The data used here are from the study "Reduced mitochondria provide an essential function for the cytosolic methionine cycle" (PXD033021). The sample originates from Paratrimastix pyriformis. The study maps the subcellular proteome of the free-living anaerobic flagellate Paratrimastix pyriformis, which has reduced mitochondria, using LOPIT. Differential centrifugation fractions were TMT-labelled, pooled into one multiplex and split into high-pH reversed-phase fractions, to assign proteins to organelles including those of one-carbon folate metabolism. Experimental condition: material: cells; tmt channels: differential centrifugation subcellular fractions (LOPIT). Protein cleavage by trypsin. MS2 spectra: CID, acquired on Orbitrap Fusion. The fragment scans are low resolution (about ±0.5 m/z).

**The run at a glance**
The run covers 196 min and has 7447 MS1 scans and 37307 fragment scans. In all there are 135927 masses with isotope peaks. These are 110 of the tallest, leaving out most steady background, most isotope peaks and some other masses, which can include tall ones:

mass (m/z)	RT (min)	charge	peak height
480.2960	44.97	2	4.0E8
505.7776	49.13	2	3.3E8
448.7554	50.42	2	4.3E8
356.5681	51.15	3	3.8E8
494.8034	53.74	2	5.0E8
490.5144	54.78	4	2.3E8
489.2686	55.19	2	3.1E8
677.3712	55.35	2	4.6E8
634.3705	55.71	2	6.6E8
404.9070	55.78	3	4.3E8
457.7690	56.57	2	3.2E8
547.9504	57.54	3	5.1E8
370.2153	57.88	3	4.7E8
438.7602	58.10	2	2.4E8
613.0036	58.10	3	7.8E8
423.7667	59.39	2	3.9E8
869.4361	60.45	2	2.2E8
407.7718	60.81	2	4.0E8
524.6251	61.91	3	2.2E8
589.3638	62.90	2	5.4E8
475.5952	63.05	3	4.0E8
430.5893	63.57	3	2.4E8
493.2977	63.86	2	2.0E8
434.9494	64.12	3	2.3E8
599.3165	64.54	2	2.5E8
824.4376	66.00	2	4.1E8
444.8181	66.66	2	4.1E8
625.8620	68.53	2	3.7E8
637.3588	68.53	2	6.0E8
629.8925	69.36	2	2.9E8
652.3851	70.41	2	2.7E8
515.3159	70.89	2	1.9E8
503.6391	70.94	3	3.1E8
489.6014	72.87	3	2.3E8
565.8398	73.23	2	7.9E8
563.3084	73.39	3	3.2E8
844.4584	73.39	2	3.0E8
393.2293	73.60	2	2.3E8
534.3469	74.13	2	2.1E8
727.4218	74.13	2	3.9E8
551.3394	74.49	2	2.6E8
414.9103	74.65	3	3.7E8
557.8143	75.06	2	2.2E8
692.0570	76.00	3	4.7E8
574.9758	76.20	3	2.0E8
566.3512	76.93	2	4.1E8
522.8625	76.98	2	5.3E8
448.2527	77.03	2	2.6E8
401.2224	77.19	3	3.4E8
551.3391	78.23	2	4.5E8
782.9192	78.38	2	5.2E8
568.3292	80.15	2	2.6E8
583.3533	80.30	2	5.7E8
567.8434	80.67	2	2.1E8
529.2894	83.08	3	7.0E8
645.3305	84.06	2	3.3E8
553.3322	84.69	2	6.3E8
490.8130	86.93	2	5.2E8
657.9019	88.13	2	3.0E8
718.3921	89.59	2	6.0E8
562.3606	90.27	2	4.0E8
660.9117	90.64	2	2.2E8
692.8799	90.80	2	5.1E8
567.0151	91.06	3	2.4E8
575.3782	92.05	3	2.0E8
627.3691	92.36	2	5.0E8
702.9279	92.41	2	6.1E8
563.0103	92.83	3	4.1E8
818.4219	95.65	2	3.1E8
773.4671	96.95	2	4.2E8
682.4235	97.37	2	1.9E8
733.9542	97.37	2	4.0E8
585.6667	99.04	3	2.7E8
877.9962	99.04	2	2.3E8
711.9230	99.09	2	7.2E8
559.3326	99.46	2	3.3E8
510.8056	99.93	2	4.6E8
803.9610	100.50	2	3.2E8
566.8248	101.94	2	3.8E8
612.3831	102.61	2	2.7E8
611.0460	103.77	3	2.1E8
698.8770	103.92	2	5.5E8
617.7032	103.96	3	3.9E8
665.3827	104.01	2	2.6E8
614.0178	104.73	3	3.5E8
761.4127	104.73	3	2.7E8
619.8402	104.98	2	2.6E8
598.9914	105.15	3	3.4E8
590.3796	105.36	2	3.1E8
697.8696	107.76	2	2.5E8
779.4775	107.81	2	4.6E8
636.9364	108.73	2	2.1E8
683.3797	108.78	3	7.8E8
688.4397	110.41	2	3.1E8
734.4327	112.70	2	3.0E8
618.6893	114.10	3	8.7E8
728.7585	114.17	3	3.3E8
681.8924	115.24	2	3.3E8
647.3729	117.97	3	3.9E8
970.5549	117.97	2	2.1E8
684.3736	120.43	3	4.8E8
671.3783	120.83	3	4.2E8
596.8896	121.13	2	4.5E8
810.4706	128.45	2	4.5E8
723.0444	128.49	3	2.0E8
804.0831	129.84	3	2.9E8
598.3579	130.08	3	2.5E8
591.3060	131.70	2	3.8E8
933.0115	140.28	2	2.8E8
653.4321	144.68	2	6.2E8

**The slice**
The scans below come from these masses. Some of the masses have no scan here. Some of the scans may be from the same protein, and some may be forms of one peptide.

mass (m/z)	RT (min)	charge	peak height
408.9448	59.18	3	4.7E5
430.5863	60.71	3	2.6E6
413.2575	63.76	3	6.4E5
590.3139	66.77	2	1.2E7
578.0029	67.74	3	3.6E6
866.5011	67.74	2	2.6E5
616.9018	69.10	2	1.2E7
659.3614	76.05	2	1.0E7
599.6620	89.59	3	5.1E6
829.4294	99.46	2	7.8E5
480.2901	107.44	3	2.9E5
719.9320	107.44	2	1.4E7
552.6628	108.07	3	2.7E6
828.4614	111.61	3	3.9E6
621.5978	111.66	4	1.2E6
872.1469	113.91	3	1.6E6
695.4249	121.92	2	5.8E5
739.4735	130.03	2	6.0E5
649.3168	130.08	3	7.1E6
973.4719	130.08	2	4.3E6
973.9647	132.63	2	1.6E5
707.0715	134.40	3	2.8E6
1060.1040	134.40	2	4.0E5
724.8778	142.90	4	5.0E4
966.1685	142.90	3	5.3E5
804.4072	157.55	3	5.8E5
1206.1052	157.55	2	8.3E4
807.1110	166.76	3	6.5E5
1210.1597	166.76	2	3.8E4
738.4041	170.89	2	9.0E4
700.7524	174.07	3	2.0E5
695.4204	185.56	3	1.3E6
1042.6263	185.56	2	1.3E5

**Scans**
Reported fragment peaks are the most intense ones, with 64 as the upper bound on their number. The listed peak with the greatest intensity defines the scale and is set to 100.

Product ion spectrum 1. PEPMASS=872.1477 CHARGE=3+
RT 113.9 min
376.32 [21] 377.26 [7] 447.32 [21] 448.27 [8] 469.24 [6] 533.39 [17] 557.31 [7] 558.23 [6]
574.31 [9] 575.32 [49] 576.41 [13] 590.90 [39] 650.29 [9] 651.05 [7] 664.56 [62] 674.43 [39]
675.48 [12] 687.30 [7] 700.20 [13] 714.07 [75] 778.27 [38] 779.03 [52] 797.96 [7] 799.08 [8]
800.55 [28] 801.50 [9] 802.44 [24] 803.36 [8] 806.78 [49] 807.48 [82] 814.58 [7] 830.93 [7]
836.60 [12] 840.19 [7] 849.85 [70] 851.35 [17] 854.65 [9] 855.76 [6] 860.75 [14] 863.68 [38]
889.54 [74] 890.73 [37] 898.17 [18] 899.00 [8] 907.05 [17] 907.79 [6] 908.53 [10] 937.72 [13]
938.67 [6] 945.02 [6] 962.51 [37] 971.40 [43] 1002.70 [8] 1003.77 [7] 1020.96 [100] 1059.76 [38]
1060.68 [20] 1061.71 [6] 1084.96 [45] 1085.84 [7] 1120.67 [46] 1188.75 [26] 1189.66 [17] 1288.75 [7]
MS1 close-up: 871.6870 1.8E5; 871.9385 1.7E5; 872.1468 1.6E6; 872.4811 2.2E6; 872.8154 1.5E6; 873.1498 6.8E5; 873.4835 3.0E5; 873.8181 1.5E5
Interpretation: (+229.16)-GGTELLHQDFVEGISQVQAK(+229.16), 0.99
Protein: 26S proteasome regulatory subunit 6A (PAPYR_2839, A0ABQ8USB8)
Matched peaks: 376.32 y1, 447.32 y2, 575.32 y3, 674.43 y4, 802.44 y5, 889.54 y6, 1002.70 y7, 1059.76 y8, 1188.75 y9, 574.31 b4, 687.30 b5, 800.55 b6, 937.72 b7, 469.24 b7^2, 533.39 b8^2, 590.90 b9^2, 664.56 b10^2, 714.07 b11^2, 778.27 b12^2, 806.78 b13^2, 863.68 b14^2, 907.05 b15^2, 971.40 b16^2, 1084.96 b18^2, 797.96 b13-18^2, 854.65 b14-18^2, 898.17 b15-18^2, 1020.96 y16^2 or b17^2, 377.26 y1+i, 448.27 y2+i, 576.41 y3+i, 675.48 y4+i, 801.50 b6+i, 803.36 y5+i, 890.73 y6+i, 938.67 b7+i, 1060.68 y8+i, 1189.66 y9+i

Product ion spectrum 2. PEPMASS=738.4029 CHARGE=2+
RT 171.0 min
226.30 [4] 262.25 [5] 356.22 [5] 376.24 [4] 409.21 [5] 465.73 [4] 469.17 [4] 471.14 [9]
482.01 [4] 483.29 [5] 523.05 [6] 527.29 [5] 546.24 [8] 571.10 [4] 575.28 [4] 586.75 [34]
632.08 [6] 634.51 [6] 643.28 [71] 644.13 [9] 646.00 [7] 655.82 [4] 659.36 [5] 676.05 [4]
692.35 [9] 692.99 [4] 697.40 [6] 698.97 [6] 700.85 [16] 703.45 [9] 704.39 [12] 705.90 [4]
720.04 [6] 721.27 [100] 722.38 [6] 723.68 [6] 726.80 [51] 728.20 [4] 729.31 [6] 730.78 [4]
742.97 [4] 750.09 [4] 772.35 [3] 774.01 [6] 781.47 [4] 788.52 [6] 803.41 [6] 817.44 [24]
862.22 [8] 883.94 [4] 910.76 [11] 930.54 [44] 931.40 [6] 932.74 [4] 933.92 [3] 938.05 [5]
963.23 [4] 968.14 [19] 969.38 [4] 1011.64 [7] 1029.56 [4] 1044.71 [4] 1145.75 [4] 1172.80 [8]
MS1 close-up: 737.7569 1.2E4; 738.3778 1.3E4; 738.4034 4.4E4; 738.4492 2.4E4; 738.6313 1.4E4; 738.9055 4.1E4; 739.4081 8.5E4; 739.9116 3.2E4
Interpretation: (+229.16)-TMLELLNQLDG, 0.90
Protein: 26S proteasome regulatory subunit 6A (PAPYR_2839, A0ABQ8USB8)
Matched peaks: 546.24 y5, 659.36 y6, 772.35 y7, 575.28 b3, 704.39 b4, 817.44 b5, 930.54 b6, 1044.71 b7, 931.40 b6+i

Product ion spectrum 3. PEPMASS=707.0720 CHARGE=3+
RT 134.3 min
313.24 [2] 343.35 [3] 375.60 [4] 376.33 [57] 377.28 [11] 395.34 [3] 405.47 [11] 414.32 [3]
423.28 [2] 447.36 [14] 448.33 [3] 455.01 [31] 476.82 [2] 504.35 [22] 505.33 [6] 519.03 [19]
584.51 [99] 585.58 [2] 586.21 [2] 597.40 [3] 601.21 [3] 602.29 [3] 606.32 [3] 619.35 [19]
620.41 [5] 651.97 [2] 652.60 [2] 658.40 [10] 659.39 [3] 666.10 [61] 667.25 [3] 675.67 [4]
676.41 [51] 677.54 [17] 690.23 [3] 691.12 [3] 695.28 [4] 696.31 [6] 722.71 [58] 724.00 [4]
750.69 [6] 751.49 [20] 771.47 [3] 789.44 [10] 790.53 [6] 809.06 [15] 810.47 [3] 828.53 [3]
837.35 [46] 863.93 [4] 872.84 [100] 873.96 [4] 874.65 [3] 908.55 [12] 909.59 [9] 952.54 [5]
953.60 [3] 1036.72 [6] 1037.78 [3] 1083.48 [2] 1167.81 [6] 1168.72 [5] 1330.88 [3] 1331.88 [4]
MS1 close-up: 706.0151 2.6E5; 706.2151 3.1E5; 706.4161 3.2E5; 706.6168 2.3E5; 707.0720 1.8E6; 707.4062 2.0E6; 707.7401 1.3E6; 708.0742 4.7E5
Interpretation: (+229.16)-LAGPQLVQMYIGDGAK(+229.16), 0.99
Protein: 26S proteasome regulatory subunit 6A (PAPYR_2839, A0ABQ8USB8)
Matched peaks: 376.33 y1, 447.36 y2, 504.35 y3, 619.35 y4, 676.41 y5, 789.44 y6, 395.34 y6^2, 952.54 y7, 1083.48 y8, 606.32 y9^2, 343.35 b1, 414.32 b2, 696.31 b5, 405.47 b6^2, 908.55 b7, 455.01 b7^2, 1036.72 b8, 519.03 b8^2, 1167.81 b9, 584.51 b9^2, 1330.88 b10, 666.10 b10^2, 722.71 b11^2, 837.35 b14^2, 872.84 b15^2, 658.40 y5-18, 771.47 y6-18, 597.40 y9-18^2, 377.28 y1+i, 448.33 y2+i, 505.33 y3+i, 620.41 y4+i, 677.54 y5+i, 790.53 y6+i, 953.60 y7+i, 1037.78 b8+i, 1168.72 b9+i

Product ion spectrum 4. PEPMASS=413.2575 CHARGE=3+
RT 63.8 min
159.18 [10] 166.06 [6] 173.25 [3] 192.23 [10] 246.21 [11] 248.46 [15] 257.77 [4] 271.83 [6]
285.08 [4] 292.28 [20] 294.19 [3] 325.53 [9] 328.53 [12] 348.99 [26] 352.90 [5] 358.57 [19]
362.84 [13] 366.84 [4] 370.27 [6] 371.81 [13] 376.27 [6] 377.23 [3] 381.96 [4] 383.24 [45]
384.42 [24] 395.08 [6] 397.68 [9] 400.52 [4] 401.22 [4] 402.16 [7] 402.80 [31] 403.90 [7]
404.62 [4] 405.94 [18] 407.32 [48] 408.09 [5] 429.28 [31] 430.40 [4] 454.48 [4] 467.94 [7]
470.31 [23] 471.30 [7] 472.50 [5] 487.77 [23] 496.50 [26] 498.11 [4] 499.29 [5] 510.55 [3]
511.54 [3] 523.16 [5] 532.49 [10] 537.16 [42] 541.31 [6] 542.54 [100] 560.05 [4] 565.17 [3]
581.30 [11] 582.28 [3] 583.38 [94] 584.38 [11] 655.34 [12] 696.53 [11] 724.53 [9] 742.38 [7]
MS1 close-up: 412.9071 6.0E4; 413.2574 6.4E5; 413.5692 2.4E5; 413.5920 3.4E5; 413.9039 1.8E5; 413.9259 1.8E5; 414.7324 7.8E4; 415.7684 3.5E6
Interpretation: (+229.16)-AQILSIHAR, 0.99
Protein: 26S proteasome regulatory subunit 6A (PAPYR_2839, A0ABQ8USB8)
Matched peaks: 246.21 y2, 383.24 y3, 192.23 y3^2, 496.50 y4, 583.38 y5, 292.28 y5^2, 696.53 y6, 348.99 y6^2, 429.28 b2, 542.54 b3, 655.34 b4, 328.53 b4^2, 742.38 b5, 371.81 b5^2, 532.49 b8^2, 724.53 b5-18, 362.84 b5-18^2, 401.22 a2, 407.32 parent-18^3, 430.40 b2+i, 584.38 y5+i

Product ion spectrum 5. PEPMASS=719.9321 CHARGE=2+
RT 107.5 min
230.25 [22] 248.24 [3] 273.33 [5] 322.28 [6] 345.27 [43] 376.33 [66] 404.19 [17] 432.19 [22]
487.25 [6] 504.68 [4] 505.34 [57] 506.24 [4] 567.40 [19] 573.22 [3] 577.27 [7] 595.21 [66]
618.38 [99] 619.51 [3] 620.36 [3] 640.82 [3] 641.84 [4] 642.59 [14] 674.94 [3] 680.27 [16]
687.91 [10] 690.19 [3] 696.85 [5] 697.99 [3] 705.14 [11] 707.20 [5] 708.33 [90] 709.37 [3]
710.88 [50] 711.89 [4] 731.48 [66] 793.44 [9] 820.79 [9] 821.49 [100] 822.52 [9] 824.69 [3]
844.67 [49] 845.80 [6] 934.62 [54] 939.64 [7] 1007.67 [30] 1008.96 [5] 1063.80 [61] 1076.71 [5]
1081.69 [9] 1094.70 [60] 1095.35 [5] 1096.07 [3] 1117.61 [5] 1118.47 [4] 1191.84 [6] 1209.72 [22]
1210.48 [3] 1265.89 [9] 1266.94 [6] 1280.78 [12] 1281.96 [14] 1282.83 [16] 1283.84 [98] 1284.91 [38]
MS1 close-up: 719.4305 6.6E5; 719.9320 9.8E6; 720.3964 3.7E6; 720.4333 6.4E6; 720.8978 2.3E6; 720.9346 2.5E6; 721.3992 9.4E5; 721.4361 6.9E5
Interpretation: (+229.16)-DSYLILEK(+229.16), 0.99
Protein: 26S proteasome regulatory subunit 6A (PAPYR_2839, A0ABQ8USB8)
Matched peaks: 376.33 y1, 505.34 y2, 618.38 y3, 731.48 y4, 844.67 y5, 1007.67 y6, 1094.70 y7, 345.27 b1, 432.19 b2, 595.21 b3, 708.33 b4, 821.49 b5, 934.62 b6, 487.25 y2-18, 1076.71 y7-18, 577.27 b3-18, 404.19 a2, 567.40 a3, 793.44 a5, 710.88 parent-18^2, 506.24 y2+i, 619.51 y3+i, 709.37 b4+i, 822.52 b5+i, 845.80 y5+i

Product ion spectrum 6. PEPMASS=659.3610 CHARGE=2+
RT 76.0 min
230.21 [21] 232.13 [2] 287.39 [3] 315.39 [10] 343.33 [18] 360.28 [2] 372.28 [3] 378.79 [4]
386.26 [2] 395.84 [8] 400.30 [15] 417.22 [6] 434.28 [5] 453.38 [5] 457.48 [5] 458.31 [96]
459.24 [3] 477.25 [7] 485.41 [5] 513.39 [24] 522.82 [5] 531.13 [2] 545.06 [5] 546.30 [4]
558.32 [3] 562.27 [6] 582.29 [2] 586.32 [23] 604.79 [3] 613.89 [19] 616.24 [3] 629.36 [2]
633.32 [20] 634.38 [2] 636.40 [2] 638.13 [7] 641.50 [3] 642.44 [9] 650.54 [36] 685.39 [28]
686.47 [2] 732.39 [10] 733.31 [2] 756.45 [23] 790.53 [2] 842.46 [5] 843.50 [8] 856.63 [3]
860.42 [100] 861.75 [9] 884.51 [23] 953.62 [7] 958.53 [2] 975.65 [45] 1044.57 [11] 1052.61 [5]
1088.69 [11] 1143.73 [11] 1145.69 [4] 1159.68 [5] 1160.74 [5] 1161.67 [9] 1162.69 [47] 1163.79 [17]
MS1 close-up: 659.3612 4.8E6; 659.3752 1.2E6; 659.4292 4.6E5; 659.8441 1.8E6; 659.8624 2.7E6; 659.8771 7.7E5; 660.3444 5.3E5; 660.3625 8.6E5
Interpretation: (+229.16)-IDQVAQC(+57.02)VR, 0.99
Protein: 26S proteasome non-ATPase regulatory subunit 13 A (PAPYR_327, A0ABQ8UW10)
Matched peaks: 434.28 y3, 562.27 y4, 633.32 y5, 732.39 y6, 860.42 y7, 975.65 y8, 343.33 b1, 458.31 b2, 586.32 b3, 685.39 b4, 756.45 b5, 884.51 b6, 1044.57 b7, 1143.73 b8, 417.22 y3-17, 616.24 y5-17, 842.46 y7-18, 843.50 y7-17, 958.53 y8-17, 315.39 a1, 558.32 a3, 650.54 parent-18^2, 459.24 b2+i, 634.38 y5+i, 686.47 b4+i, 733.31 y6+i

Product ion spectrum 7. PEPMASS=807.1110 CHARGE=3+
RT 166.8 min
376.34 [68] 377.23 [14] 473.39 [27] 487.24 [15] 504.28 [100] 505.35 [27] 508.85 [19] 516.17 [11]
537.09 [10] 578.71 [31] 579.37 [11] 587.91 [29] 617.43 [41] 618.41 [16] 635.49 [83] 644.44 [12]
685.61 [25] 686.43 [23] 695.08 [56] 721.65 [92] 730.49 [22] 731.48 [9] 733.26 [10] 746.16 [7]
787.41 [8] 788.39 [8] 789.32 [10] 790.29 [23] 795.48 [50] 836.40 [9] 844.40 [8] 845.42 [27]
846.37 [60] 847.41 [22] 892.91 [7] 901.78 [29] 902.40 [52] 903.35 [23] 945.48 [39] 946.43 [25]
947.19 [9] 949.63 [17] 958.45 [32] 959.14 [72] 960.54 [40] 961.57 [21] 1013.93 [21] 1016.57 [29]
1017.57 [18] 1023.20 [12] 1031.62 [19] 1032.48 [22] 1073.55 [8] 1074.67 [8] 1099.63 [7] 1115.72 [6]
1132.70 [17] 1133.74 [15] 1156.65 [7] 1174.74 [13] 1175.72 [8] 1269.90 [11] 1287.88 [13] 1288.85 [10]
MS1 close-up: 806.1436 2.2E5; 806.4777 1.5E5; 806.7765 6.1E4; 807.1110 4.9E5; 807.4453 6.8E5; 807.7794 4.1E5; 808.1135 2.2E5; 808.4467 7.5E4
Interpretation: (+229.16)-DMADAIVAGTLTADDLLQK(+229.16), 0.99
Protein: ubiquitinyl hydrolase 1 (PAPYR_8909, A0ABQ8UF92)
Matched peaks: 376.34 y1, 504.28 y2, 617.43 y3, 730.49 y4, 960.54 y6, 1031.62 y7, 1132.70 y8, 787.41 y13^2, 733.26 b5, 846.37 b6, 945.48 b7, 1016.57 b8, 1073.55 b9, 587.91 b10^2, 644.44 b11^2, 695.08 b12^2, 902.40 b16^2, 958.45 b17^2, 1115.72 y8-17, 1156.65 b10-18, 578.71 b10-18^2, 635.49 b11-18^2, 721.65 b13-18^2, 836.40 b15-18^2, 892.91 b16-18^2, 949.63 b17-18^2, 845.42 y5 or b15^2, 377.23 y1+i, 505.35 y2+i, 618.41 y3+i, 731.48 y4+i, 847.41 b6+i, 946.43 b7+i, 961.57 y6+i, 1017.57 b8+i, 1133.74 y8+i

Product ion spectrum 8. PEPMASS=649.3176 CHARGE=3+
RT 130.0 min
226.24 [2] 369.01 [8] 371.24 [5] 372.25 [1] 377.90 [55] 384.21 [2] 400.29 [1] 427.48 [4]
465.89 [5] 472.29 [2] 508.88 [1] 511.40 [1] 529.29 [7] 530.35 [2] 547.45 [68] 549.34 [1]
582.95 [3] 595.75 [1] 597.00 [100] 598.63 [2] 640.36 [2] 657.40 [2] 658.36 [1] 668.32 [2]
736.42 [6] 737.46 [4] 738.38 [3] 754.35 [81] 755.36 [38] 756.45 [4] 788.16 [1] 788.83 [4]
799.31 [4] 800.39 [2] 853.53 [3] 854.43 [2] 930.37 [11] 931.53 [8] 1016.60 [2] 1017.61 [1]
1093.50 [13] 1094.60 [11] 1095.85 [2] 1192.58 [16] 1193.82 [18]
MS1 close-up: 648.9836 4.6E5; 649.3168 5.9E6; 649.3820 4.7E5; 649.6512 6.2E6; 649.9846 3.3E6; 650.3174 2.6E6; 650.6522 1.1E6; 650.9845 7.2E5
Interpretation: (+229.16)-MC(+57.02)FMMYVPQGTPVR, 0.99
Protein: Cofilin (PAPYR_2165, A0ABQ8UTA7)
Matched peaks: 371.24 y3, 472.29 y4, 529.29 y5, 657.40 y6, 754.35 y7, 377.90 y7^2, 853.53 y8, 427.48 y8^2, 1016.60 y9, 668.32 b3, 799.31 b4, 930.37 b5, 1093.50 b6, 547.45 b6^2, 1192.58 b7, 597.00 b7^2, 788.83 b11^2, 736.42 y7-18, 372.25 y3+i, 530.35 y5+i, 658.36 y6+i, 755.36 y7+i, 800.39 b4+i, 854.43 y8+i, 931.53 b5+i, 1017.61 y9+i, 1094.60 b6+i

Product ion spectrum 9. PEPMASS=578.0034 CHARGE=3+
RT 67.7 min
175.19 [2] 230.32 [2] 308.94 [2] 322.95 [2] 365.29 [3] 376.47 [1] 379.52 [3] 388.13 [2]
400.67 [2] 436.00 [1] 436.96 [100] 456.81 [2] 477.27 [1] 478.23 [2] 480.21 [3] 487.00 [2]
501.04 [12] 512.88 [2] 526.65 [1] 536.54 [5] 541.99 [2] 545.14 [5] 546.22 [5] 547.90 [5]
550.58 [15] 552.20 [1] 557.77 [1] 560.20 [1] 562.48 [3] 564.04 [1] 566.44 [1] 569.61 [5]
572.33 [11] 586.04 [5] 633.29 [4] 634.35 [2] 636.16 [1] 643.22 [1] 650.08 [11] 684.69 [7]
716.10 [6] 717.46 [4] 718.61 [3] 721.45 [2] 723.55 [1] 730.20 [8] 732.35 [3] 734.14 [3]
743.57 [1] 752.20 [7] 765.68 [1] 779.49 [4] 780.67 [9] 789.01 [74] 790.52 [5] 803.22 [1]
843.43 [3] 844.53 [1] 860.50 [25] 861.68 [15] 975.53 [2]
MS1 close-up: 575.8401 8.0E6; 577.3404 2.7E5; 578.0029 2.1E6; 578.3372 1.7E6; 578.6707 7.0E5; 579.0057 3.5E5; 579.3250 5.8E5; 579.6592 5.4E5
Relative to scan 6, this peptide measures about 414.28 Da heavier. Shared peaks include that scan's y4, y5, y6 and y7.
Interpretation: (+229.16)-GK(+229.16)IDQVAQC(+57.02)VR, 0.99
Protein: 26S proteasome non-ATPase regulatory subunit 13 A (PAPYR_327, A0ABQ8UW10)
Matched peaks: 562.48 y4, 633.29 y5, 732.35 y6, 860.50 y7, 379.52 b3^2, 436.96 b4^2, 501.04 b5^2, 550.58 b6^2, 586.04 b7^2, 650.08 b8^2, 730.20 b9^2, 779.49 b10^2, 843.43 y7-17, 572.33 parent-18^3, 634.35 y5+i, 844.53 y7-17+i, 861.68 y7+i

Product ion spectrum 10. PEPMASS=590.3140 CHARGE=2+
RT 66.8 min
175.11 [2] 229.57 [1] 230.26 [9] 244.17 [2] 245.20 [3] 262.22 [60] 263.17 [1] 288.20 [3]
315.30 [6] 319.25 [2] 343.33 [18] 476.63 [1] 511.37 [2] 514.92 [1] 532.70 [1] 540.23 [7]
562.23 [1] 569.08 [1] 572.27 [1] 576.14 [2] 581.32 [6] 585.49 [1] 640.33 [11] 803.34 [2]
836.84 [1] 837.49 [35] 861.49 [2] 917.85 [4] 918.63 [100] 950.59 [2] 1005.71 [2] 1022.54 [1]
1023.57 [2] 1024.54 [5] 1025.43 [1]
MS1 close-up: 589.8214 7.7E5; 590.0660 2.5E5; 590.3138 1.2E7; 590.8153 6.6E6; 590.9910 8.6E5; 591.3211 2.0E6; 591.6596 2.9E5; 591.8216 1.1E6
Interpretation: (+229.16)-LPAEYDSR, 0.99
Protein: 26S proteasome regulatory subunit 6A (PAPYR_2839, A0ABQ8USB8)
Matched peaks: 262.22 y2, 540.23 y4, 837.49 y7, 343.33 b1, 640.33 b4, 918.63 b6, 1005.71 b7, 245.20 y2-17, 315.30 a1, 581.32 parent-18^2

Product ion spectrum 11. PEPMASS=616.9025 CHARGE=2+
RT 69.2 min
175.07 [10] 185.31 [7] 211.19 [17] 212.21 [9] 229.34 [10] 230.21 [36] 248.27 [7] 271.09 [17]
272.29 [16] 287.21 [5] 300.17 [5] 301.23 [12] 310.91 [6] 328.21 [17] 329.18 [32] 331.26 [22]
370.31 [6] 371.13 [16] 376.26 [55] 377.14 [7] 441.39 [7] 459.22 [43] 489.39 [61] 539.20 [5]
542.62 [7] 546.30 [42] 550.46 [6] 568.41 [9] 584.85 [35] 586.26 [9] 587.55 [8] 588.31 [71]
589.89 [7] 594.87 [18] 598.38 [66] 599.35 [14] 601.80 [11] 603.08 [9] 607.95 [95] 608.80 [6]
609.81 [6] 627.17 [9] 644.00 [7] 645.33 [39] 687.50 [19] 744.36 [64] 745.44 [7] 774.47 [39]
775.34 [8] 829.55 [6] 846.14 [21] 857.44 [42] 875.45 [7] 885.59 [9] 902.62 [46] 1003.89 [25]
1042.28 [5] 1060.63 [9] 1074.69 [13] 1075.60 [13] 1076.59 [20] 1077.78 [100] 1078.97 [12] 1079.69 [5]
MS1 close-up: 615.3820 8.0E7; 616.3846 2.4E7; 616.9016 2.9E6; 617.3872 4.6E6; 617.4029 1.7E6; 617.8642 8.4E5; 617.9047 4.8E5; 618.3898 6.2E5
Interpretation: (+229.16)-TQSVVIK(+229.16), 0.99
Protein: 26S proteasome regulatory subunit 6A (PAPYR_2839, A0ABQ8USB8)
Matched peaks: 376.26 y1, 489.39 y2, 588.31 y3, 687.50 y4, 774.47 y5, 902.62 y6, 331.26 b1, 459.22 b2, 546.30 b3, 645.33 b4, 744.36 b5, 857.44 b6, 885.59 y6-17, 829.55 a6, 607.95 parent-18^2, 377.14 y1+i, 745.44 b5+i, 775.34 y5+i

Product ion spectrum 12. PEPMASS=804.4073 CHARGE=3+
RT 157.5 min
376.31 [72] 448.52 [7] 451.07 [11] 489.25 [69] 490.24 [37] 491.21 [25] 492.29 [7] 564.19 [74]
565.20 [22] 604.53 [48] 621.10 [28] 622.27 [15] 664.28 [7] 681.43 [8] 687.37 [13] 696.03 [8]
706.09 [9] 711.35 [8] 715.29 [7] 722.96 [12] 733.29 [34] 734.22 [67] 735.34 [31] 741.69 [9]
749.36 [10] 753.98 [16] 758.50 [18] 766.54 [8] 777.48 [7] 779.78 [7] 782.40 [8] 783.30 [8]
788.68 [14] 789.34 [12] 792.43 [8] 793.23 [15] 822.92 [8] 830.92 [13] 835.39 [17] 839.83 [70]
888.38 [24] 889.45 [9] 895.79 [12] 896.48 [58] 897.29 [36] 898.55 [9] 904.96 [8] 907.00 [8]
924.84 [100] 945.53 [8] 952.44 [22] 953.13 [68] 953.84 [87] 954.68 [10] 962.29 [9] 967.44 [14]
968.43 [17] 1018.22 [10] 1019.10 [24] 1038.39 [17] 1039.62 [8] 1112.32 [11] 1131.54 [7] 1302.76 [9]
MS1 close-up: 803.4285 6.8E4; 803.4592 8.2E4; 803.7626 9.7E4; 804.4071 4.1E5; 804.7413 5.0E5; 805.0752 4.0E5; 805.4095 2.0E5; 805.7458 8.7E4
Interpretation: (+42.01)-M(+15.99)M(+15.99)NLGITADPAALAAYEDLK(+229.16), 0.99
Protein: Cofilin (PAPYR_2165, A0ABQ8UTA7)
Matched peaks: 376.31 y1, 489.25 y2, 604.53 y3, 733.29 y4, 896.48 y5, 967.44 y6, 696.03 y11^2, 788.68 y13^2, 924.84 y16^2, 451.07 b3, 564.19 b4, 621.10 b5, 734.22 b6, 835.39 b7, 722.96 b14^2, 758.50 b15^2, 962.29 b18^2, 715.29 y4-18, 779.78 y13-18^2, 888.38 b8-18, 749.36 b15-18^2, 953.13 b18-18^2, 839.83 b16^2 or y14^2, 1038.39 y7 or y18^2, 565.20 b4+i, 622.27 b5+i, 735.34 b6+i, 889.45 b8-18+i, 897.29 y5+i

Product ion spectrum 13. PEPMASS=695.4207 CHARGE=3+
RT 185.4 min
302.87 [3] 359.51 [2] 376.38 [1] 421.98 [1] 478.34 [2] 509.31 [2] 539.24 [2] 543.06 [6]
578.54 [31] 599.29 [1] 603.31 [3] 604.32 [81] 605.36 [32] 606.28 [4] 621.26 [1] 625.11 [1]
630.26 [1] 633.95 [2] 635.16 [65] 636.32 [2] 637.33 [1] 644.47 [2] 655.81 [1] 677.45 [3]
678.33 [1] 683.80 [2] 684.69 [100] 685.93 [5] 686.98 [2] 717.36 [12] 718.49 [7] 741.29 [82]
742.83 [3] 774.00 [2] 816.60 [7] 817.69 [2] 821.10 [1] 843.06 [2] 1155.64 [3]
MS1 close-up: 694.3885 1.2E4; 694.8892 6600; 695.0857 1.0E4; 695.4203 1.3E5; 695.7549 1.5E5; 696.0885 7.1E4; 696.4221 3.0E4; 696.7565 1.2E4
Interpretation: (+229.16)-QIEELIEAIVLPMK(+229.16), 0.99
Protein: 26S proteasome regulatory subunit 6A (PAPYR_2839, A0ABQ8USB8)
Matched peaks: 604.32 y3, 302.87 y3^2, 717.36 y4, 816.60 y5, 742.83 y11^2, 543.06 b7^2, 1155.64 b8, 578.54 b8^2, 635.16 b9^2, 684.69 b10^2, 741.29 b11^2, 605.36 y3+i, 817.69 y5+i

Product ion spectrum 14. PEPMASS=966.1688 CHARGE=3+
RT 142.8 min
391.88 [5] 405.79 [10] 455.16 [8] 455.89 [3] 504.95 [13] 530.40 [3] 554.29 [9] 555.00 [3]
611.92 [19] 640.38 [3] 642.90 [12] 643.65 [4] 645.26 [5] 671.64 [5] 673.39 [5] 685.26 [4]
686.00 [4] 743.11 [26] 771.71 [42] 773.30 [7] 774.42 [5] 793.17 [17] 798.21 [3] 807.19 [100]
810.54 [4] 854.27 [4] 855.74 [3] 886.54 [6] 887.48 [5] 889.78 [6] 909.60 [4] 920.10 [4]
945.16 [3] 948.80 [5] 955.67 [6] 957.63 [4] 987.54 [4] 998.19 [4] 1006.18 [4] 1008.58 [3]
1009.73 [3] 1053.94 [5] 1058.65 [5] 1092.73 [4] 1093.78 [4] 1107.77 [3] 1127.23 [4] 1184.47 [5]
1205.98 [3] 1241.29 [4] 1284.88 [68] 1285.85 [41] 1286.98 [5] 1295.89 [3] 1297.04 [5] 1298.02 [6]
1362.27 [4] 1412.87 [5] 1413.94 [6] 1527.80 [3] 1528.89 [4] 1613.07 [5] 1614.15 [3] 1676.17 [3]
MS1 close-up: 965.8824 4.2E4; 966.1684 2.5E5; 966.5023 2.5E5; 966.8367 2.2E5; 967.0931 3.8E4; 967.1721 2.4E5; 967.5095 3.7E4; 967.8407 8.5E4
Interpretation: (+229.16)-IENSHVVVDFDGAPEATIQDLLER, 0.99
Protein: Cofilin (PAPYR_2165, A0ABQ8UTA7)
Matched peaks: 530.40 y4, 645.26 y5, 886.54 y7, 987.54 y8, 1058.65 y9, 1284.88 y11, 642.90 y11^2, 1412.87 y13, 1527.80 y14, 945.16 y17^2, 673.39 b4, 810.54 b5, 405.79 b5^2, 909.60 b6, 1008.58 b7, 504.95 b7^2, 1107.77 b8, 554.29 b8^2, 611.92 b9^2, 743.11 b11^2, 771.71 b12^2, 1613.07 b13, 807.19 b13^2, 855.74 b14^2, 920.10 b15^2, 955.67 b16^2, 1006.18 b17^2, 1285.85 y11+i, 1413.94 y13+i, 1614.15 b13+i

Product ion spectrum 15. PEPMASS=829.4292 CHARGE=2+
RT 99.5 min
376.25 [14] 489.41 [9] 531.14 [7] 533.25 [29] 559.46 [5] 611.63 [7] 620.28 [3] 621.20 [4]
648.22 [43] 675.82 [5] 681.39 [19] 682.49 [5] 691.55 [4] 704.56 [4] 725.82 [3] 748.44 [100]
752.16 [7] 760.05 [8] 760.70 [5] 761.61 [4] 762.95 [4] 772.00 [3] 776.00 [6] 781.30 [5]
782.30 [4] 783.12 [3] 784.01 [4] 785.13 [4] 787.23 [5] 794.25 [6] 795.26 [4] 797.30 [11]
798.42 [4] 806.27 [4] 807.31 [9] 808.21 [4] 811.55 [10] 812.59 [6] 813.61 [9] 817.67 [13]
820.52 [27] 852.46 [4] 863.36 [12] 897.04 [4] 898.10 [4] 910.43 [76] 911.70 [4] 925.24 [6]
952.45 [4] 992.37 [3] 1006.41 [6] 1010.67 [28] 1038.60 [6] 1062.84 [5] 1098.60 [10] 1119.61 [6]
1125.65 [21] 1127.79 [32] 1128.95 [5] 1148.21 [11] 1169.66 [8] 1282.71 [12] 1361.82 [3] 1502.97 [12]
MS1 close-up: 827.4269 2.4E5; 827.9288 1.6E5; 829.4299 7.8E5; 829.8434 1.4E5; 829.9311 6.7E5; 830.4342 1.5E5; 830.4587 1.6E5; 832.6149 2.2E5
Interpretation: (+229.16)-STDDFN(+0.98)GAMLK(+229.16), 0.99
Protein: 26S proteasome regulatory subunit 6A (PAPYR_2839, A0ABQ8USB8)
Matched peaks: 376.25 y1, 489.41 y2, 691.55 y4, 748.44 y5, 863.36 y6, 1010.67 y7, 1125.65 y8, 533.25 b3, 648.22 b4, 910.43 b6, 1038.60 b8, 1169.66 b9, 1282.71 b10, 820.52 parent-18^2

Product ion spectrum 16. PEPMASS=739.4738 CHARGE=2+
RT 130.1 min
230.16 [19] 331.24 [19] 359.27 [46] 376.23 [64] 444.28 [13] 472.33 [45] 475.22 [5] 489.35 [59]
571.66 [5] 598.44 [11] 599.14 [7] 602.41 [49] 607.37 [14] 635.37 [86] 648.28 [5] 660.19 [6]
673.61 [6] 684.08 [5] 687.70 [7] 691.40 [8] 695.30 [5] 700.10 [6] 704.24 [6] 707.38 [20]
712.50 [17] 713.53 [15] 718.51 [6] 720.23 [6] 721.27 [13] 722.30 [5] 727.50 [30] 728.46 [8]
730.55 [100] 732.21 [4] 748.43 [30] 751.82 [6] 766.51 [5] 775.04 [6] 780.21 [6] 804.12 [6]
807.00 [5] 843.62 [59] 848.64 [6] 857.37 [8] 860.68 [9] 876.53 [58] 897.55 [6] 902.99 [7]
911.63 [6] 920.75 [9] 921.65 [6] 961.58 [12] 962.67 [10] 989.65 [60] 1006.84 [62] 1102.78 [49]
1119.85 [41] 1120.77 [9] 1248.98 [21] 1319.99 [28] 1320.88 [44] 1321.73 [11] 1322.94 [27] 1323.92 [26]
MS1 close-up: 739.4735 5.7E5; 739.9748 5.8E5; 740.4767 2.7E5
Interpretation: (+229.16)-ELYLQLLK(+229.16), 0.99
Protein: Uncharacterized protein (PAPYR_4300, A0ABQ8UM87)
Matched peaks: 376.23 y1, 489.35 y2, 602.41 y3, 843.62 y5, 1006.84 y6, 1119.85 y7, 359.27 b1, 472.33 b2, 635.37 b3, 748.43 b4, 876.53 b5, 989.65 b6, 1102.78 b7, 712.50 y4-18, 331.24 a1, 444.28 a2, 607.37 a3, 961.58 a6, 1120.77 y7+i

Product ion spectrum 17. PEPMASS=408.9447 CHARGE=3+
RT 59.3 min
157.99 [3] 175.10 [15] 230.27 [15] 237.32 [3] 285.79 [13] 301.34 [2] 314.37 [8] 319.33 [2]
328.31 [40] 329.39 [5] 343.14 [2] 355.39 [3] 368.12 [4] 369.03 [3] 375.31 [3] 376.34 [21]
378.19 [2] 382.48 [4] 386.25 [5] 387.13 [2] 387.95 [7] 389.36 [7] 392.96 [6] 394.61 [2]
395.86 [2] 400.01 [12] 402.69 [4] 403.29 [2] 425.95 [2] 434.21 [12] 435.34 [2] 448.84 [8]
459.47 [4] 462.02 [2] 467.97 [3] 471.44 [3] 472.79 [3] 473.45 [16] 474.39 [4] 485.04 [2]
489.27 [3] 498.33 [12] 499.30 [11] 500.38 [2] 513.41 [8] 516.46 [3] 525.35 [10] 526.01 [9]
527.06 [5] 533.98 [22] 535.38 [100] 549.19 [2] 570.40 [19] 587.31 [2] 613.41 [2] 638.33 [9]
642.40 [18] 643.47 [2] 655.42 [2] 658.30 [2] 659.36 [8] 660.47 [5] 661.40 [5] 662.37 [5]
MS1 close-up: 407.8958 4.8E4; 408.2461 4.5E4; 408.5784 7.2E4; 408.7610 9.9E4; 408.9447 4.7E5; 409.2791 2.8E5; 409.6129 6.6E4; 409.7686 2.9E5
Interpretation: (+229.16)-VGIRPPK(+229.16), 0.95
Protein: 26S proteasome regulatory subunit 6A (PAPYR_2839, A0ABQ8USB8)
Matched peaks: 376.34 y1, 473.45 y2, 570.40 y3, 285.79 y3^2, 448.84 y6^2, 386.25 b2, 655.42 b4, 328.31 b4^2, 471.44 a3, 474.39 y2+i

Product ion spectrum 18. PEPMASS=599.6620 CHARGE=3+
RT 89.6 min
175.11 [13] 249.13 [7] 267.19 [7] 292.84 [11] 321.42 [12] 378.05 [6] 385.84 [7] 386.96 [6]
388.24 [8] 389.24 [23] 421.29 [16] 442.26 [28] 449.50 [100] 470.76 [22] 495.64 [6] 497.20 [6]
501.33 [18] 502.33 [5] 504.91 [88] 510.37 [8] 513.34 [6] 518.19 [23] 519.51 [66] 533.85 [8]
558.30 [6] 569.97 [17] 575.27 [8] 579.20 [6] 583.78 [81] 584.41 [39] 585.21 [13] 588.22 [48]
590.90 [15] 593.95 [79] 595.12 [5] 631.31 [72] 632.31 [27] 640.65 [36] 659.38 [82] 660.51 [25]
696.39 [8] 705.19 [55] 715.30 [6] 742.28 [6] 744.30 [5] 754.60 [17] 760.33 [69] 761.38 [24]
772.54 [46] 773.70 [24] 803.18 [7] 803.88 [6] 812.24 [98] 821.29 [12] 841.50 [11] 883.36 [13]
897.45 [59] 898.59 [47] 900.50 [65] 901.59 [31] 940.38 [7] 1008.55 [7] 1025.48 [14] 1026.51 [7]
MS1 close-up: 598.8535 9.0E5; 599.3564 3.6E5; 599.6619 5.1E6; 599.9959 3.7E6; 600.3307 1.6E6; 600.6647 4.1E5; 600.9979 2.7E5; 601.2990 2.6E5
Interpretation: (+229.16)-SALTGIQHELEVDR, 0.99
Protein: Cofilin (PAPYR_2165, A0ABQ8UTA7)
Matched peaks: 175.11 y1, 389.24 y3, 518.19 y4, 631.31 y5, 760.33 y6, 897.45 y7, 449.50 y7^2, 1025.48 y8, 513.34 y8^2, 569.97 y9^2, 470.76 y12^3, 388.24 b2, 501.33 b3, 659.38 b5, 772.54 b6, 900.50 b7, 519.51 b8^2, 583.78 b9^2, 640.65 b10^2, 754.60 b12^2, 812.24 b13^2, 742.28 y6-18, 1008.55 y8-17, 510.37 b8-18^2, 442.26 b7-18^2 or b7-17^2, 575.27 b9-17^2 or b9-18^2, 705.19 b11^2 or y12^2, 593.95 parent-18^3, 502.33 b3+i, 632.31 y5+i, 660.51 b5+i, 761.38 y6+i, 773.70 b6+i, 901.59 b7+i, 1026.51 y8+i

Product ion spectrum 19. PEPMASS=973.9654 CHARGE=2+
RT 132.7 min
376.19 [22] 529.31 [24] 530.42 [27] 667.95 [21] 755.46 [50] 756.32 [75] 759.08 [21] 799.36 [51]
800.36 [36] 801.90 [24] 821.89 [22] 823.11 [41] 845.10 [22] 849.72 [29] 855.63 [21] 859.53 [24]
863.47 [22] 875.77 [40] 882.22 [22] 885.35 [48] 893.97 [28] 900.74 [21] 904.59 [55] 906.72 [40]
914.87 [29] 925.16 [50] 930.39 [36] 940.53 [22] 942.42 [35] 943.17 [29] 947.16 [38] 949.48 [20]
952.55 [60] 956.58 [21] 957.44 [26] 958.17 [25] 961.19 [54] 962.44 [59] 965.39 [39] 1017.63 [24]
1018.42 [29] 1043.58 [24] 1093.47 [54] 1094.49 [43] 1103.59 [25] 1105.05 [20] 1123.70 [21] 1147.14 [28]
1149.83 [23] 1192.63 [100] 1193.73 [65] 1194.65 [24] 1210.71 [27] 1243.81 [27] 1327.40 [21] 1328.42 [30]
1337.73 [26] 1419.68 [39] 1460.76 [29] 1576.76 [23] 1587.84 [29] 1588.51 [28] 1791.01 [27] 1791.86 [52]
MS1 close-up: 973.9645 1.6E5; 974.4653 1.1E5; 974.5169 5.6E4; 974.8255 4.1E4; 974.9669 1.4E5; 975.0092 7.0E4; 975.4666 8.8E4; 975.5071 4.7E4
Compared with scan 8, the neutral mass is about 0.99 Da heavier. Shared peaks include that scan's b4, b5, b6, b7 and y5.
Interpretation: (+229.16)-MC(+57.02)FMMYVPQ(+0.98)GTPVR, 0.70 or none of these, 0.30
Protein: Cofilin (PAPYR_2165, A0ABQ8UTA7), if the peptide is right
Matched peaks: 529.31 y5, 755.46 y7, 1017.63 y9, 799.36 b4, 930.39 b5, 1093.47 b6, 1192.63 b7, 1576.76 b11, 965.39 parent-18^2, 1094.49 b6+i, 1193.73 b7+i

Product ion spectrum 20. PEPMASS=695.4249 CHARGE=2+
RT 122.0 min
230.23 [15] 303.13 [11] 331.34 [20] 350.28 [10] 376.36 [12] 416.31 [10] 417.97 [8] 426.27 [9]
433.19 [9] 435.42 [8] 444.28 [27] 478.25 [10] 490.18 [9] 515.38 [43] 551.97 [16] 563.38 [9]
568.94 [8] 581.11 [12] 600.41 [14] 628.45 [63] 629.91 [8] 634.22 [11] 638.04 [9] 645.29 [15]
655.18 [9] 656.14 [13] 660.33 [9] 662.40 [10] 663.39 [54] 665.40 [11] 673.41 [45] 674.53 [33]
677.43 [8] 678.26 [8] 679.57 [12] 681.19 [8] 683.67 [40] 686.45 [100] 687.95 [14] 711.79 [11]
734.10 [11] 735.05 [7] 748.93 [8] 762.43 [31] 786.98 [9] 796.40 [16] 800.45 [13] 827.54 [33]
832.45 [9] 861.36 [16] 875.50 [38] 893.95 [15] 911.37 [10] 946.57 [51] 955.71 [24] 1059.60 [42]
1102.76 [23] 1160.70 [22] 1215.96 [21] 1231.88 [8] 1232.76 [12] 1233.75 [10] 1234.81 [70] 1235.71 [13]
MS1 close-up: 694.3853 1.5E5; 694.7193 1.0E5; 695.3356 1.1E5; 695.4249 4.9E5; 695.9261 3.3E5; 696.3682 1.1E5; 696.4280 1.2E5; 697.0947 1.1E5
Interpretation: (+229.16)-TLALAQQFLR, 0.99
Protein: 26S proteasome non-ATPase regulatory subunit 13 A (PAPYR_327, A0ABQ8UW10)
Matched peaks: 435.42 y3, 563.38 y4, 762.43 y6, 875.50 y7, 946.57 y8, 1059.60 y9, 331.34 b1, 444.28 b2, 515.38 b3, 628.45 b4, 827.54 b6, 955.71 b7, 1102.76 b8, 426.27 b2-18, 416.31 a2, 600.41 a4, 686.45 parent-18^2

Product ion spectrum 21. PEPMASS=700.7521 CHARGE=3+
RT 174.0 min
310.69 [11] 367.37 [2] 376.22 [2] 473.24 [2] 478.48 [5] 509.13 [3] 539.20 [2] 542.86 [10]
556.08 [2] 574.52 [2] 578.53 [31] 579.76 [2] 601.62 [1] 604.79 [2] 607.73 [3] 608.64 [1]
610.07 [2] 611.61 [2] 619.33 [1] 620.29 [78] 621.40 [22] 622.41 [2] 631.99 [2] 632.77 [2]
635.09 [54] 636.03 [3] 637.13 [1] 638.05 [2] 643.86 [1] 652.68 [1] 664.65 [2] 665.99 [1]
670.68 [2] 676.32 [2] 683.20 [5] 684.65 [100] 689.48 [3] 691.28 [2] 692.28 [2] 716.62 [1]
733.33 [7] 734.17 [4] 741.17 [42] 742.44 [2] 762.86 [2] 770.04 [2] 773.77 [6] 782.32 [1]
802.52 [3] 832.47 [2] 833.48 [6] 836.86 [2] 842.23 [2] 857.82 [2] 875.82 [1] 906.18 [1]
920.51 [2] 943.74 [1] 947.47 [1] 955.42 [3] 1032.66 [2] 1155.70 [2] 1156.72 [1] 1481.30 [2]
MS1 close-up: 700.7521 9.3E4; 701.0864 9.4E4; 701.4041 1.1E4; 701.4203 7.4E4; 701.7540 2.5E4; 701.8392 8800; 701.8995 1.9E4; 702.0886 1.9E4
Relative to scan 13, this peptide measures about 15.99 Da heavier. Shared peaks include that scan's b7^2, b8, b8^2, b9^2, b10^2 and b11^2. Moved by the same mass, divided by the ion's charge: scan 13's y3 to 620.29, y3^2 to 310.69, y4 to 733.33, y5 to 832.47.
Interpretation: (+229.16)-QIEELIEAIVLPM(+15.99)K(+229.16), 0.99
Protein: 26S proteasome regulatory subunit 6A (PAPYR_2839, A0ABQ8USB8)
Matched peaks: 620.29 y3, 310.69 y3^2, 733.33 y4, 367.37 y4^2, 832.47 y5, 509.13 y7^2, 955.42 b6, 542.86 b7^2, 1155.70 b8, 578.53 b8^2, 635.09 b9^2, 684.65 b10^2, 741.17 b11^2, 621.40 y3+i, 734.17 y4+i, 1156.72 b8+i

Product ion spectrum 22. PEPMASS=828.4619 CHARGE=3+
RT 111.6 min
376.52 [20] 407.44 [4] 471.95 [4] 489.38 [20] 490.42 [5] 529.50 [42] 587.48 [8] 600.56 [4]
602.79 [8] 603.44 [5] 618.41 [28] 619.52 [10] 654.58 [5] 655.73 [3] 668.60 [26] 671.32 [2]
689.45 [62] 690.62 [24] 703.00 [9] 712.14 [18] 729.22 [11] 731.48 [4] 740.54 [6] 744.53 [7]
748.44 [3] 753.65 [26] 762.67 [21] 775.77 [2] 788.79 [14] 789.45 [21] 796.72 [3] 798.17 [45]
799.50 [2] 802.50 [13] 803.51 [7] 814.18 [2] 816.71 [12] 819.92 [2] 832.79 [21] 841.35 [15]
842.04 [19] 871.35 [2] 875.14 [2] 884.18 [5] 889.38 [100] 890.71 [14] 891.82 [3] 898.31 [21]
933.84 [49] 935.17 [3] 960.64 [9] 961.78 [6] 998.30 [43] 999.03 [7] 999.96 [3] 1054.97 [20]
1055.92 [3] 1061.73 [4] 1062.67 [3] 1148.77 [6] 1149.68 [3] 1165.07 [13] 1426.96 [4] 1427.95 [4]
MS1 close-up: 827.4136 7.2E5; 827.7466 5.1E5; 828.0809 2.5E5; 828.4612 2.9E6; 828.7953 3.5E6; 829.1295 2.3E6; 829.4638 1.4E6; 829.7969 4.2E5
Interpretation: (+229.16)-K(+229.16)PEEDFMSTASIAEIK(+229.16), 0.99
Protein: 26S proteasome regulatory subunit 6A (PAPYR_2839, A0ABQ8USB8)
Matched peaks: 489.38 y2, 618.41 y3, 689.45 y4, 802.50 y5, 960.64 y7, 1061.73 y8, 1148.77 y9, 587.48 b1, 407.44 b3^2, 529.50 b5^2, 668.60 b7^2, 712.14 b8^2, 798.17 b10^2, 841.35 b11^2, 898.31 b12^2, 933.84 b13^2, 998.30 b14^2, 1054.97 b15^2, 703.00 b8-18^2, 753.65 b9-18^2, 762.67 b9^2 or y12-18^2, 490.42 y2+i, 619.52 y3+i, 690.62 y4+i, 803.51 y5+i, 961.78 y7+i, 1062.67 y8+i, 1149.68 y9+i

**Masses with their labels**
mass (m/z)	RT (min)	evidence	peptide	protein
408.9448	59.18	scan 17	(+229.16)-VGIRPPK(+229.16)	26S proteasome regulatory subunit 6A (A0ABQ8USB8)
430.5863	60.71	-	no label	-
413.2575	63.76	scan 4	(+229.16)-AQILSIHAR	26S proteasome regulatory subunit 6A (A0ABQ8USB8)
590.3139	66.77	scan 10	(+229.16)-LPAEYDSR	26S proteasome regulatory subunit 6A (A0ABQ8USB8)
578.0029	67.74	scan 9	(+229.16)-GK(+229.16)IDQVAQC(+57.02)VR	26S proteasome non-ATPase regulatory subunit 13 A (A0ABQ8UW10)
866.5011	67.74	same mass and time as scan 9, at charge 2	(+229.16)-GK(+229.16)IDQVAQC(+57.02)VR	26S proteasome non-ATPase regulatory subunit 13 A (A0ABQ8UW10)
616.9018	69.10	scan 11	(+229.16)-TQSVVIK(+229.16)	26S proteasome regulatory subunit 6A (A0ABQ8USB8)
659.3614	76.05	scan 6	(+229.16)-IDQVAQC(+57.02)VR	26S proteasome non-ATPase regulatory subunit 13 A (A0ABQ8UW10)
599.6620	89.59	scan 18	(+229.16)-SALTGIQHELEVDR	Cofilin (A0ABQ8UTA7)
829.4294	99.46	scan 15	(+229.16)-STDDFN(+0.98)GAMLK(+229.16)	26S proteasome regulatory subunit 6A (A0ABQ8USB8)
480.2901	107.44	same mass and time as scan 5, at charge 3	(+229.16)-DSYLILEK(+229.16)	26S proteasome regulatory subunit 6A (A0ABQ8USB8)
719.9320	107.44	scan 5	(+229.16)-DSYLILEK(+229.16)	26S proteasome regulatory subunit 6A (A0ABQ8USB8)
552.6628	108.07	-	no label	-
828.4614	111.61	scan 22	(+229.16)-K(+229.16)PEEDFMSTASIAEIK(+229.16)	26S proteasome regulatory subunit 6A (A0ABQ8USB8)
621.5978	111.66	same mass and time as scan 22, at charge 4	(+229.16)-K(+229.16)PEEDFMSTASIAEIK(+229.16)	26S proteasome regulatory subunit 6A (A0ABQ8USB8)
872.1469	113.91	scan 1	(+229.16)-GGTELLHQDFVEGISQVQAK(+229.16)	26S proteasome regulatory subunit 6A (A0ABQ8USB8)
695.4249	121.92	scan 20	(+229.16)-TLALAQQFLR	26S proteasome non-ATPase regulatory subunit 13 A (A0ABQ8UW10)
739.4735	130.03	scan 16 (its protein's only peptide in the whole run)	(+229.16)-ELYLQLLK(+229.16)	Uncharacterized protein (A0ABQ8UM87) (rests on one peptide)
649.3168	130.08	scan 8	(+229.16)-MC(+57.02)FMMYVPQGTPVR	Cofilin (A0ABQ8UTA7)
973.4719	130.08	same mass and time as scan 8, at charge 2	(+229.16)-MC(+57.02)FMMYVPQGTPVR	Cofilin (A0ABQ8UTA7)
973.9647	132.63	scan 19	(+229.16)-MC(+57.02)FMMYVPQ(+0.98)GTPVR (uncertain)	Cofilin (A0ABQ8UTA7), if the peptide is right
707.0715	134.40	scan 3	(+229.16)-LAGPQLVQMYIGDGAK(+229.16)	26S proteasome regulatory subunit 6A (A0ABQ8USB8)
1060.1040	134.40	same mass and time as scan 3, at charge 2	(+229.16)-LAGPQLVQMYIGDGAK(+229.16)	26S proteasome regulatory subunit 6A (A0ABQ8USB8)
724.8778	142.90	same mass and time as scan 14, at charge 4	(+229.16)-IENSHVVVDFDGAPEATIQDLLER	Cofilin (A0ABQ8UTA7)
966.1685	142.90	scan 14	(+229.16)-IENSHVVVDFDGAPEATIQDLLER	Cofilin (A0ABQ8UTA7)
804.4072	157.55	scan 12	(+42.01)-M(+15.99)M(+15.99)NLGITADPAALAAYEDLK(+229.16)	Cofilin (A0ABQ8UTA7)
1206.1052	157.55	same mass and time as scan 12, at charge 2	(+42.01)-M(+15.99)M(+15.99)NLGITADPAALAAYEDLK(+229.16)	Cofilin (A0ABQ8UTA7)
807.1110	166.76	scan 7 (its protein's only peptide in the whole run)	(+229.16)-DMADAIVAGTLTADDLLQK(+229.16)	ubiquitinyl hydrolase 1 (A0ABQ8UF92) (rests on one peptide)
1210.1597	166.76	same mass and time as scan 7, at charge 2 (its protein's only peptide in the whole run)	(+229.16)-DMADAIVAGTLTADDLLQK(+229.16)	ubiquitinyl hydrolase 1 (A0ABQ8UF92) (rests on one peptide)
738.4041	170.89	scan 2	(+229.16)-TMLELLNQLDG	26S proteasome regulatory subunit 6A (A0ABQ8USB8)
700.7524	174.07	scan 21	(+229.16)-QIEELIEAIVLPM(+15.99)K(+229.16)	26S proteasome regulatory subunit 6A (A0ABQ8USB8)
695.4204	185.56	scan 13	(+229.16)-QIEELIEAIVLPMK(+229.16)	26S proteasome regulatory subunit 6A (A0ABQ8USB8)
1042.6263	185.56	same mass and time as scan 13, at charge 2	(+229.16)-QIEELIEAIVLPMK(+229.16)	26S proteasome regulatory subunit 6A (A0ABQ8USB8)

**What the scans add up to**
- Scans 1, 2, 3, 4, 5, 10, 11, 13, 15, 17, 21 and 22: 11 peptides of 26S proteasome regulatory subunit 6A (PAPYR_2839, A0ABQ8USB8). These scans cover residues 10-25, 101-107, 138-153, 176-189, 197-203, 233-248, 280-290, 334-342, 358-368 and 382-401 of its 410 residues.
- Scans 6, 9 and 20: 3 peptides of 26S proteasome non-ATPase regulatory subunit 13 A (PAPYR_327, A0ABQ8UW10). These scans cover residues 96-105 and 320-330 of its 835 residues.
- Scans 8, 12, 14 and 18: 4 peptides of Cofilin (PAPYR_2165, A0ABQ8UTA7). These scans cover residues 1-20, 32-55, 81-94 and 108-121 of its 140 residues. Scan 19 may belong here too.